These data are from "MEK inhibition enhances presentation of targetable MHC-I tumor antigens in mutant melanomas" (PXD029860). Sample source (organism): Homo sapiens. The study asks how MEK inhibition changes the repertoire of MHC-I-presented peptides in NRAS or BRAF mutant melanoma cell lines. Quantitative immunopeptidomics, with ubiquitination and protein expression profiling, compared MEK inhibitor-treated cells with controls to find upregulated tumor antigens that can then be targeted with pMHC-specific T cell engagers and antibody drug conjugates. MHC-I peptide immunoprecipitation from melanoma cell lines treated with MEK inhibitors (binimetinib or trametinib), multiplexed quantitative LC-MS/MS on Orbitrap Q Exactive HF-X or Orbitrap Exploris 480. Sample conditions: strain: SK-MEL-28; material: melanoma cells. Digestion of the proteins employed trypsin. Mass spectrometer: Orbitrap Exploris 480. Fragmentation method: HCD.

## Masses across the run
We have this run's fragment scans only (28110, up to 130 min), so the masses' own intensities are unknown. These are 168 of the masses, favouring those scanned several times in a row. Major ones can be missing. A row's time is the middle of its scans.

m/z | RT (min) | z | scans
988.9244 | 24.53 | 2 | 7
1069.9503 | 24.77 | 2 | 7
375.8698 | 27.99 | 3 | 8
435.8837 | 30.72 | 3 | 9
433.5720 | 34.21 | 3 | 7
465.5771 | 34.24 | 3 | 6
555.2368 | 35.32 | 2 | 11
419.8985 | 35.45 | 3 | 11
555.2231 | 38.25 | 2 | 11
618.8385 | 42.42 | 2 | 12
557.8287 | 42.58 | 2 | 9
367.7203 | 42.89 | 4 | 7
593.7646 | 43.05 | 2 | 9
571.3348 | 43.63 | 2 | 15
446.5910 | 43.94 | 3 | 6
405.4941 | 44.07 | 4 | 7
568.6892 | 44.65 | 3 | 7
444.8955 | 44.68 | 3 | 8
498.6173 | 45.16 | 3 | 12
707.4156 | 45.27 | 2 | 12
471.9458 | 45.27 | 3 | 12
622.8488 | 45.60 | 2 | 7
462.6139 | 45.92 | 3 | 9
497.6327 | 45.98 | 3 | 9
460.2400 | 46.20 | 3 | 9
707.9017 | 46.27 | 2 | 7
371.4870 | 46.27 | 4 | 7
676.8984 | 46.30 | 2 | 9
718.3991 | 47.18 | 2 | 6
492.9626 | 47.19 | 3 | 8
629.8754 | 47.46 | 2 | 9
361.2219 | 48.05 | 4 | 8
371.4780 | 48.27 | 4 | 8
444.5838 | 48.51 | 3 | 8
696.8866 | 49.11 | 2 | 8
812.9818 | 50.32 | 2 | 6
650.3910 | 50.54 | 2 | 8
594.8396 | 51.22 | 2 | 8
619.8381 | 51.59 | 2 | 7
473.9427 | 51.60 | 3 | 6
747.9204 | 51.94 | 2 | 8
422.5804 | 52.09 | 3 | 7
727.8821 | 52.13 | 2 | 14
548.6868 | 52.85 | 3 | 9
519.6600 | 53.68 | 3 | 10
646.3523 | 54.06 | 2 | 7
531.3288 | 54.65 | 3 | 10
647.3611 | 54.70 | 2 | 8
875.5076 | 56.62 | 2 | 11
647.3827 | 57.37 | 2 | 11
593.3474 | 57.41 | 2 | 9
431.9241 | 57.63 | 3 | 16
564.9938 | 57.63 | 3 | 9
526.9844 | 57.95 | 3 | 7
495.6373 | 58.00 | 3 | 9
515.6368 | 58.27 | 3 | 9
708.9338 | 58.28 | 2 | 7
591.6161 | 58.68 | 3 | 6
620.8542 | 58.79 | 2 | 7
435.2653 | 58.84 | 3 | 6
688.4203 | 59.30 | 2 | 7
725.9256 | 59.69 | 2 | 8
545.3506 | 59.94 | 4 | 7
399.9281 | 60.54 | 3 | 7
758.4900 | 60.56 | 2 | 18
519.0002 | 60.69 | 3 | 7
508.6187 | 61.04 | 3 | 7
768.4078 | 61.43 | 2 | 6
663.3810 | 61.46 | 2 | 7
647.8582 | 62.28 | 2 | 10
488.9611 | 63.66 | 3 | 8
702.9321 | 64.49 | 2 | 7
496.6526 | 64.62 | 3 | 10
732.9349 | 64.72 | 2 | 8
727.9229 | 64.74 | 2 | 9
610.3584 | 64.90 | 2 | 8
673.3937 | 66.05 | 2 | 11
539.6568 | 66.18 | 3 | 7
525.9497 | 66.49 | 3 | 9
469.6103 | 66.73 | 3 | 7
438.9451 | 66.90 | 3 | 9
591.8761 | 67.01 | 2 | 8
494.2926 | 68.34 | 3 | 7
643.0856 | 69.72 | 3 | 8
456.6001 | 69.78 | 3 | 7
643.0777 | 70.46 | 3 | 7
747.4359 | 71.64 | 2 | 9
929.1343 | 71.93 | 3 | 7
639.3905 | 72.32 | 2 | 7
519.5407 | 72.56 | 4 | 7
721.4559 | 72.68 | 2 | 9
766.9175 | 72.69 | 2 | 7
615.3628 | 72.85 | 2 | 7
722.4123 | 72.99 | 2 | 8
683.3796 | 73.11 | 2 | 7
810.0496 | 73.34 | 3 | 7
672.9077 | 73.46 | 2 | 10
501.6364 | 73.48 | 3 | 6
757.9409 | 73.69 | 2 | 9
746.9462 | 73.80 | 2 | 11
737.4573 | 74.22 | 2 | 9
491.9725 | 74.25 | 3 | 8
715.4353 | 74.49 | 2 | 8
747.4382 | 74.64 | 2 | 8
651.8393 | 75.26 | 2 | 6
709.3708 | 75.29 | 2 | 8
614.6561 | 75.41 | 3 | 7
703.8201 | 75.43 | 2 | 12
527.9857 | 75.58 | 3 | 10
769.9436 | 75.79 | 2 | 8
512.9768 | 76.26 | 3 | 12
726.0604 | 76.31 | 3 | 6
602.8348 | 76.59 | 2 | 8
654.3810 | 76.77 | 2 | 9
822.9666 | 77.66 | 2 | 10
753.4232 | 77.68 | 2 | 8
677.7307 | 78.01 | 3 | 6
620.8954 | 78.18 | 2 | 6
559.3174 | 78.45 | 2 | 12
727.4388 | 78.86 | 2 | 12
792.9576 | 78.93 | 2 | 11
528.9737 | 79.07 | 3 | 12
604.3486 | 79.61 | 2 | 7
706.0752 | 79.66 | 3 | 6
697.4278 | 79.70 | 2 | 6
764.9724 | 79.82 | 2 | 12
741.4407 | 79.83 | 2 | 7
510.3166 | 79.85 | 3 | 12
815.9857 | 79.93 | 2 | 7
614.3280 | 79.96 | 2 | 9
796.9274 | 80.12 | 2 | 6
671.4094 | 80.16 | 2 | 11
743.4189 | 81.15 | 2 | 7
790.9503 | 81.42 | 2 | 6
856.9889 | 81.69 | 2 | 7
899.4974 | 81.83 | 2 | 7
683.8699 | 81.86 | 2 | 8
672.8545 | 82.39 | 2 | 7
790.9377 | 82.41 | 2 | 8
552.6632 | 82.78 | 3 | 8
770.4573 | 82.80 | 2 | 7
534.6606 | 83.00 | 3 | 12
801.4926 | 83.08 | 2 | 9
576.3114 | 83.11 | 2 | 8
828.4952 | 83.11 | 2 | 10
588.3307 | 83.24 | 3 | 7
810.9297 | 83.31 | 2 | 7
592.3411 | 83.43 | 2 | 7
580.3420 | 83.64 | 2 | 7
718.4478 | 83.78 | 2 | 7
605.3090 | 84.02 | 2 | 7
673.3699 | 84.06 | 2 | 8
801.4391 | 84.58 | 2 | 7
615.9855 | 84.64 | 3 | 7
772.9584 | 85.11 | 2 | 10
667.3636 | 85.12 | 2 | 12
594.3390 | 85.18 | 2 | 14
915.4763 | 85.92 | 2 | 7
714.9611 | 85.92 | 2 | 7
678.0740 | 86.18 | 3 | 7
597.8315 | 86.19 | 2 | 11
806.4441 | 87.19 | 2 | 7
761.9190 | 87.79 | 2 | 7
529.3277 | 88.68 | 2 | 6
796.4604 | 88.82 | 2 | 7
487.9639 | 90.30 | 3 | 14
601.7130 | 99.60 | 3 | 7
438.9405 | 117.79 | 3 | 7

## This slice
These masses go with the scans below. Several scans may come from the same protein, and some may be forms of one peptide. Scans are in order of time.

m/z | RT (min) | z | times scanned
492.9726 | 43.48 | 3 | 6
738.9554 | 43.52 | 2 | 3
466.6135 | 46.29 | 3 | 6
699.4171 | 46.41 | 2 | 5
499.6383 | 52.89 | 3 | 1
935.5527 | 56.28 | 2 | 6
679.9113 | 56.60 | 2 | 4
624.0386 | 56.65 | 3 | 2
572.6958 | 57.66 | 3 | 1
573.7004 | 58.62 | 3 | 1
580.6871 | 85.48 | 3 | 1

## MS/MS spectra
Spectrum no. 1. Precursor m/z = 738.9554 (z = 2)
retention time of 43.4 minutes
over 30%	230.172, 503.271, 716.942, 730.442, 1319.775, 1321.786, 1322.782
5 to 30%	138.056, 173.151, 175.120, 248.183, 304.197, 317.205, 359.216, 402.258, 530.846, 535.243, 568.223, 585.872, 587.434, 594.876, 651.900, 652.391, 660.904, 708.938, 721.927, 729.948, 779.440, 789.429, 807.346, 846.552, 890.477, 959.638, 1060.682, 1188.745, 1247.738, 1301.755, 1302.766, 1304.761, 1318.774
Assigned peaks:
175.120	y1
230.172	cleaved tag
530.846	b6^2
585.872	b7-H2O^2
587.434	b1
594.876	b7^2
651.900	b8^2
729.948	precursor-H2O^2
730.442	precursor-NH3^2
789.429	y7
846.552	b4
890.477	y8
959.638	b5
1060.682	b6
1188.745	b7
Interpretation: (tmt)-K(tmt)TGTLTQNR
How sure: 99%
Source protein: Sodium/potassium-transporting ATPase subunit alpha-1 (ATP1A1, P05023) (or a close relative)

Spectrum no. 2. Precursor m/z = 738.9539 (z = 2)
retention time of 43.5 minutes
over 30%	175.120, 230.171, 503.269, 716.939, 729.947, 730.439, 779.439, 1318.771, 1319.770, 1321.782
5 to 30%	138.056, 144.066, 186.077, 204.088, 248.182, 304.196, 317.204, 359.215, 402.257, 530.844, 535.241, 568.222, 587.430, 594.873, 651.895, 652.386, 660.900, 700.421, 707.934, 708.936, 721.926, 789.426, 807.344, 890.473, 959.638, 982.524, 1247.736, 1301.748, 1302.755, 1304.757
Same precursor as scan 1 and at about the same time. Recurring here: that scan's b1, b5, b6^2, b7^2, b8^2, y1, y7 and y8.
Assigned peaks:
175.120	y1
230.171	cleaved tag
530.844	b6^2
587.430	b1
594.873	b7^2
651.895	b8^2
729.947	precursor-H2O^2
730.439	precursor-NH3^2
789.426	y7
890.473	y8
959.638	b5
Interpretation: (tmt)-K(tmt)TGTLTQNR
How sure: 99%
Source protein: Sodium/potassium-transporting ATPase subunit alpha-1 (ATP1A1, P05023) (or a close relative)

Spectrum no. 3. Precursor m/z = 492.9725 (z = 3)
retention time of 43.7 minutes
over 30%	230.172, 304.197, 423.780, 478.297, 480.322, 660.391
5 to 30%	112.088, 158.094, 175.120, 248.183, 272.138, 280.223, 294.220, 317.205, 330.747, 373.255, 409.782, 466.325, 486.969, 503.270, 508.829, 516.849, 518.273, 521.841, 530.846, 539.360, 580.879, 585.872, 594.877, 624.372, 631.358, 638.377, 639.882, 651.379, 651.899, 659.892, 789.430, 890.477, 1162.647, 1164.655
The same neutral mass as scan 1, in a different charge state and at about the same time. The peaks in common include that scan's b6^2, b7^2, b8^2, y1, y7 and y8.
Assigned peaks:
112.088	immonium R-NH3
158.094	y1-NH3
175.120	y1
230.172	cleaved tag
272.138	y2-NH3
294.220	b1^2
373.255	b3^2
423.780	b4^2
480.322	b5^2
486.969	precursor-H2O^3
518.273	y4
521.841	b6-H2O^2
530.846	b6^2
585.872	b7-H2O^2
594.877	b7^2
631.358	y5
651.899	b8^2
789.430	y7
890.477	y8
Interpretation: (tmt)-K(tmt)TGTLTQNR
How sure: 99%
Source protein: Sodium/potassium-transporting ATPase subunit alpha-1 (ATP1A1, P05023) (or a close relative)

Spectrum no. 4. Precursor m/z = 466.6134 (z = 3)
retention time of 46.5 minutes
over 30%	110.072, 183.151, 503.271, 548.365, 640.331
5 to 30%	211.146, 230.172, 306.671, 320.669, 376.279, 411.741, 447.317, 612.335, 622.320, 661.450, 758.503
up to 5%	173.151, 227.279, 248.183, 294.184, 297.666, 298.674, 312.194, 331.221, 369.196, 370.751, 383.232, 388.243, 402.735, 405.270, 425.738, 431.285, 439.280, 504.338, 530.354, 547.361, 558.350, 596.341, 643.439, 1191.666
Assigned peaks:
110.072	immonium H
183.151	internal-PI-CO
211.146	internal-PI
230.172	cleaved tag
294.184	internal-PIT-H2O
312.194	internal-PIT
320.669	b4^2
331.221	b1
369.196	b5^2
370.751	y5-H2O^2
376.279	y1
383.232	internal-PITA
388.243	b2
425.738	b6^2
439.280	y6-H2O^2
447.317	y2
503.271	b3
530.354	y3-H2O
548.365	y3
612.335	a4
622.320	b4-H2O
640.331	b4
643.439	y4-H2O
661.450	y4
758.503	y5
Interpretation: (tmt)-TGDHPITAK(tmt)
How sure: 99%
Source protein: Sodium/potassium-transporting ATPase subunit alpha-1 (ATP1A1, P05023) (or a close relative)

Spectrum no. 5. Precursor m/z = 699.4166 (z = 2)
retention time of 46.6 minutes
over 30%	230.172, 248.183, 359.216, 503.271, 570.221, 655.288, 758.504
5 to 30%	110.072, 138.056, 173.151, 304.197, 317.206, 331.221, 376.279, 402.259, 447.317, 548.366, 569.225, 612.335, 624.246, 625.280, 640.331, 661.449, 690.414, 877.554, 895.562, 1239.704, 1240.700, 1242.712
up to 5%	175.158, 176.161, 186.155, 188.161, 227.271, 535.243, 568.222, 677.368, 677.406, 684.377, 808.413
Same neutral mass as scan 4, at another charge and at about the same time. The peaks in common include that scan's b1, b3, b4, y1, y2, y3, y4 and y5.
Assigned peaks:
110.072	immonium H
230.172	cleaved tag
331.221	b1
376.279	y1
447.317	y2
503.271	b3
548.366	y3
612.335	a4
640.331	b4
661.449	y4
690.414	precursor-H2O^2
758.504	y5
877.554	y6-H2O
895.562	y6
Interpretation: (tmt)-TGDHPITAK(tmt)
How sure: 99%
Source protein: Sodium/potassium-transporting ATPase subunit alpha-1 (ATP1A1, P05023) (or a close relative)

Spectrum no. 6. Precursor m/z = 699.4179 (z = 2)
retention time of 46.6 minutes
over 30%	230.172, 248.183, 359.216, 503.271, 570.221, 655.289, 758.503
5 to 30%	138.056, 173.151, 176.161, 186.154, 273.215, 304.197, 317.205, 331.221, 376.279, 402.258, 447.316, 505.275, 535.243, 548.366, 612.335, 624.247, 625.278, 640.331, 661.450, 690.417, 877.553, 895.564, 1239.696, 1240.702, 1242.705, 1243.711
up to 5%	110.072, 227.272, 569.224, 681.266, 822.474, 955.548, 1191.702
The same precursor as scan 5 and at about the same time. Shared peaks include that scan's b3, b4, y1, y2, y3, y4, y5 and y6.
Assigned peaks:
110.072	immonium H
230.172	cleaved tag
331.221	b1
376.279	y1
447.316	y2
503.271	b3
548.366	y3
612.335	a4
640.331	b4
661.450	y4
690.417	precursor-H2O^2
758.503	y5
877.553	y6-H2O
895.564	y6
Interpretation: (tmt)-TGDHPITAK(tmt)
How sure: 99%
Source protein: Sodium/potassium-transporting ATPase subunit alpha-1 (ATP1A1, P05023) (or a close relative)

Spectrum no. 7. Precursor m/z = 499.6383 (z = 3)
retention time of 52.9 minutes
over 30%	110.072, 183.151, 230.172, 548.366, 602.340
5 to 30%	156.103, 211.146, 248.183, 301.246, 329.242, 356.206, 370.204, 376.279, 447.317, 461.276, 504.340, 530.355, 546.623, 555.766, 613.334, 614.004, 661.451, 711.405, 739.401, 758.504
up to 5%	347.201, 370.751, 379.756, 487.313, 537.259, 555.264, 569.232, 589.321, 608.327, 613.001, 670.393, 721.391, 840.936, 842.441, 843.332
Against scan 6, the neutral mass is about 99.07 Da heavier. Recurring here: that scan's y1, y2, y3, y4 and y5. Moved by the same mass: that scan's b3 to 602.340 (b4 here), b4 to 739.401 (b5 here).
Assigned peaks:
110.072	immonium H
183.151	internal-PI-CO
211.146	internal-PI
230.172	cleaved tag
301.246	a1
329.242	b1
370.204	b5^2
370.751	y5-H2O^2
376.279	y1
379.756	y5^2
447.317	y2
487.313	b3
530.355	y3-H2O
548.366	y3
602.340	b4
661.451	y4
711.405	a5
721.391	b5-H2O
739.401	b5
758.504	y5
Interpretation: (tmt)-VTGDHPITAK(tmt)
How sure: 99%
Source protein: Sodium/potassium-transporting ATPase subunit alpha-1 (ATP1A1, P05023) (or a close relative)

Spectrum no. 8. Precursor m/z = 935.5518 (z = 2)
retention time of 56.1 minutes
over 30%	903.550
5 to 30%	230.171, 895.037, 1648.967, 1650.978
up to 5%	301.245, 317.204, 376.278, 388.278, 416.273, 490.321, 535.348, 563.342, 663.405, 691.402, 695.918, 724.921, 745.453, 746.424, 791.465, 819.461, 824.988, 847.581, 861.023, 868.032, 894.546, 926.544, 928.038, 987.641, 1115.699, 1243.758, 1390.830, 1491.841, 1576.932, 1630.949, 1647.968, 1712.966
Assigned peaks:
230.171	cleaved tag
317.204	b1
376.278	y1
388.278	a2
416.273	b2
490.321	y2
535.348	a3
563.342	b3
663.405	a4
691.402	b4
791.465	a5
819.461	b5
847.581	y3
903.550	precursor-CH4SO^2
926.544	precursor-H2O^2
987.641	y5-CH4SO
1115.699	y6-CH4SO
1243.758	y7-CH4SO
1390.830	y8-CH4SO
Interpretation: (tmt)-SVFQQGM(ox)K(tmt)NK(tmt)
How sure: 90%
Source protein: Sodium/potassium-transporting ATPase subunit alpha-1 (ATP1A1, P05023) (or a close relative)

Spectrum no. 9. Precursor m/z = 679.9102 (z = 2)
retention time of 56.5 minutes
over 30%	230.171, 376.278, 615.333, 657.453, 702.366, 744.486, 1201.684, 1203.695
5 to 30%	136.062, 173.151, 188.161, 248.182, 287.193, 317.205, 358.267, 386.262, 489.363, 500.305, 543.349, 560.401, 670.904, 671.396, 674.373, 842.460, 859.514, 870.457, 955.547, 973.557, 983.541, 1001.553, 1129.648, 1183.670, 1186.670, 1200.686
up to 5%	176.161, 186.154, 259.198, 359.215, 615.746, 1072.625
Assigned peaks:
230.171	cleaved tag
259.198	a1
287.193	b1
358.267	a2
376.278	y1
386.262	b2
489.363	y2
500.305	b3
560.401	y3
615.333	b4
657.453	y4
670.904	precursor-H2O^2
671.396	precursor-NH3^2
674.373	a5
702.366	b5
744.486	y5
842.460	a7
859.514	y6
870.457	b7
955.547	y7-H2O
973.557	y7
983.541	b8
1072.625	y8
Interpretation: (tmt)-GVNDSPALK(tmt)
How sure: 99%
Source protein: Sodium/potassium-transporting ATPase subunit alpha-1 (ATP1A1, P05023) (or a close relative)

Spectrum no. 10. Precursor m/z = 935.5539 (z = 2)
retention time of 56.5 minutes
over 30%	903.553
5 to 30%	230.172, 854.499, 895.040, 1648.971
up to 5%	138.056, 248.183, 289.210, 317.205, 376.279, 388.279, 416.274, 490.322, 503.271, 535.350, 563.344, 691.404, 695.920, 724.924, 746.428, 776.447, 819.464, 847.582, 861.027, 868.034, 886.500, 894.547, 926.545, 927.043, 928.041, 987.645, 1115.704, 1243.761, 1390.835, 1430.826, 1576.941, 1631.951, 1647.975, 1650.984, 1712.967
Same precursor as scan 8 and at about the same time. Recurring here: scan 8's b1, b2, b3, b4, b5, y1, y2 and y3.
Assigned peaks:
230.172	cleaved tag
289.210	a1
317.205	b1
376.279	y1
388.279	a2
416.274	b2
490.322	y2
535.350	a3
563.344	b3
691.404	b4
819.464	b5
847.582	y3
903.553	precursor-CH4SO^2
926.545	precursor-H2O^2
927.043	precursor-NH3^2
987.645	y5-CH4SO
1115.704	y6-CH4SO
1243.761	y7-CH4SO
1390.835	y8-CH4SO
1430.826	b9-CH4SO
Interpretation: (tmt)-SVFQQGM(ox)K(tmt)NK(tmt)
How sure: 90%
Source protein: Sodium/potassium-transporting ATPase subunit alpha-1 (ATP1A1, P05023) (or a close relative)

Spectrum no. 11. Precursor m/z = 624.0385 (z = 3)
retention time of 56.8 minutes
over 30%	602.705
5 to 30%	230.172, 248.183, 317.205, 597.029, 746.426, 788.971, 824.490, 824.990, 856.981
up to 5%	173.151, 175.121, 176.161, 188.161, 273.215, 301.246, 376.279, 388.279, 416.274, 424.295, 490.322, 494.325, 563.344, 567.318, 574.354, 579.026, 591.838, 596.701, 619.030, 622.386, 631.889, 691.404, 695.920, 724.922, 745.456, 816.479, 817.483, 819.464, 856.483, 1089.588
Same neutral mass as scan 10, at another charge and at about the same time. Shared peaks include scan 10's b1, b2, b3, b4, b5, y1 and y2.
Assigned peaks:
230.172	cleaved tag
317.205	b1
376.279	y1
388.279	a2
416.274	b2
424.295	y3^2
490.322	y2
563.344	b3
602.705	precursor-CH4SO^3
691.404	b4
819.464	b5
Interpretation: (tmt)-SVFQQGM(ox)K(tmt)NK(tmt)
How sure: 90%
Source protein: Sodium/potassium-transporting ATPase subunit alpha-1 (ATP1A1, P05023) (or a close relative)

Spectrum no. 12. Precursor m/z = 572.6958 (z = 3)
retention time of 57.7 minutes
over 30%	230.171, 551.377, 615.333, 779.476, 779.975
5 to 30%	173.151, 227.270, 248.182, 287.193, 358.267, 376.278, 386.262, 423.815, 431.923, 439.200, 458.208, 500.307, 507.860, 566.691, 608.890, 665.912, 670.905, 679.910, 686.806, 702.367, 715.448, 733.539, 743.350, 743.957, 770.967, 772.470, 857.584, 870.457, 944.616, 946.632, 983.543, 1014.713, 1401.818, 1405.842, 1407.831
Against scan 9, the neutral mass is about 357.26 Da heavier. The peaks in common include that scan's b1, b2, b3, b4, b5, b7, b8 and y1. Shifted by that mass: scan 9's y4 to 1014.713 (y5 here).
Assigned peaks:
230.171	cleaved tag
287.193	b1
358.267	a2
376.278	y1
386.262	b2
423.815	y3^2
500.307	b3
507.860	y5^2
551.377	y6^2
566.691	precursor-H2O^3
608.890	y7^2
615.333	b4
665.912	y8^2
670.905	b9^2
702.367	b5
715.448	y9^2
733.539	y2
870.457	b7
983.543	b8
1014.713	y5
Interpretation: (tmt)-GVNDSPALK(tmt)K(tmt)
How sure: 99%
Source protein: Sodium/potassium-transporting ATPase subunit alpha-1 (ATP1A1, P05023) (or a close relative)

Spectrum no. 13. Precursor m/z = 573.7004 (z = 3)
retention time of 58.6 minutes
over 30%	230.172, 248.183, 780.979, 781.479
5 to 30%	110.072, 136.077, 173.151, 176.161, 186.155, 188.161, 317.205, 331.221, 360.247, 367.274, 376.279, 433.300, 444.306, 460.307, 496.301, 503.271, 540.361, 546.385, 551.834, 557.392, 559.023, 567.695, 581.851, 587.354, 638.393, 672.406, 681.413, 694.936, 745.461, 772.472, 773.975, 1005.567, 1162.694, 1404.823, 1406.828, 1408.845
Assigned peaks:
230.172	cleaved tag
331.221	b1
367.274	y2^2
376.279	y1
444.306	b2
460.307	y4^2
557.392	b3
567.695	precursor-H2O^3
581.851	y7^2
638.393	y8^2
672.406	b9^2
694.936	y9^2
1162.694	y7
Interpretation: (tmt)-TIIGGEGEK(tmt)K(tmt)
How sure: 99%
Source protein: U3 small nucleolar RNA-associated protein 25 homolog (UTP25, Q68CQ4)

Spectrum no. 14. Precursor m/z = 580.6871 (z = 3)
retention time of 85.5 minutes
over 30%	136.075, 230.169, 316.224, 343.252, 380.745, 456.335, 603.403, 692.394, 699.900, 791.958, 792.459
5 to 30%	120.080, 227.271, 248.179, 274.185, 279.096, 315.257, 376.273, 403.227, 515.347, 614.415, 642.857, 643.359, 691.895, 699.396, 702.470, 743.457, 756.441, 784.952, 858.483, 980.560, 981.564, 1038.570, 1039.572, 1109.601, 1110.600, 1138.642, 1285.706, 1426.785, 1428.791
Assigned peaks:
120.080	immonium F
136.075	immonium Y
230.169	cleaved tag
279.096	internal-YD
315.257	a1
316.224	y3^2
343.252	b1
376.273	y1
380.745	y4^2
456.335	b2
515.347	y2-NH3
603.403	b3
614.415	y3-NH3
642.857	y8^2
699.396	y9^2
702.470	b4
743.457	y4-NH3
858.483	y5-NH3
980.560	b6
981.564	b6+i
1038.570	y6
1039.572	y6+i
1109.601	b7
1110.600	b7+i
Interpretation: (tmt)-LIFVYDEVRK(tmt)
How sure: 99%
Source protein: Sodium/potassium-transporting ATPase subunit alpha-1 (ATP1A1, P05023)

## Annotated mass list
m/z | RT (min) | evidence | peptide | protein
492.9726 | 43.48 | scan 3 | (tmt)-K(tmt)TGTLTQNR | ATP1A1 (or a close relative)
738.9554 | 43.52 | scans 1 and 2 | (tmt)-K(tmt)TGTLTQNR | ATP1A1 (or a close relative)
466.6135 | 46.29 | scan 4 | (tmt)-TGDHPITAK(tmt) | ATP1A1 (or a close relative)
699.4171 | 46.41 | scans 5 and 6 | (tmt)-TGDHPITAK(tmt) | ATP1A1 (or a close relative)
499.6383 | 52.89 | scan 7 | (tmt)-VTGDHPITAK(tmt) | ATP1A1 (or a close relative)
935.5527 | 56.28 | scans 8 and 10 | (tmt)-SVFQQGM(ox)K(tmt)NK(tmt) | ATP1A1 (or a close relative)
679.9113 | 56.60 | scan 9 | (tmt)-GVNDSPALK(tmt) | ATP1A1 (or a close relative)
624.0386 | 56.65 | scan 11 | (tmt)-SVFQQGM(ox)K(tmt)NK(tmt) | ATP1A1 (or a close relative)
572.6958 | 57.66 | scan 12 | (tmt)-GVNDSPALK(tmt)K(tmt) | ATP1A1 (or a close relative)
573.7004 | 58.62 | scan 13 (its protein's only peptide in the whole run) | (tmt)-TIIGGEGEK(tmt)K(tmt) | UTP25 (rests on one peptide)
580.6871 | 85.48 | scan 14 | (tmt)-LIFVYDEVRK(tmt) | ATP1A1

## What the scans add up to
- Scans 1, 2, 3, 4, 5, 6, 7, 8, 9, 10, 11, 12 and 14: 7 peptides of Sodium/potassium-transporting ATPase subunit alpha-1 (ATP1A1, P05023). These scans cover residues 377-385, 616-625, 718-727, 943-952 and 997-1006 of its 1023 residues. 6 of the peptides could also come from a close relative.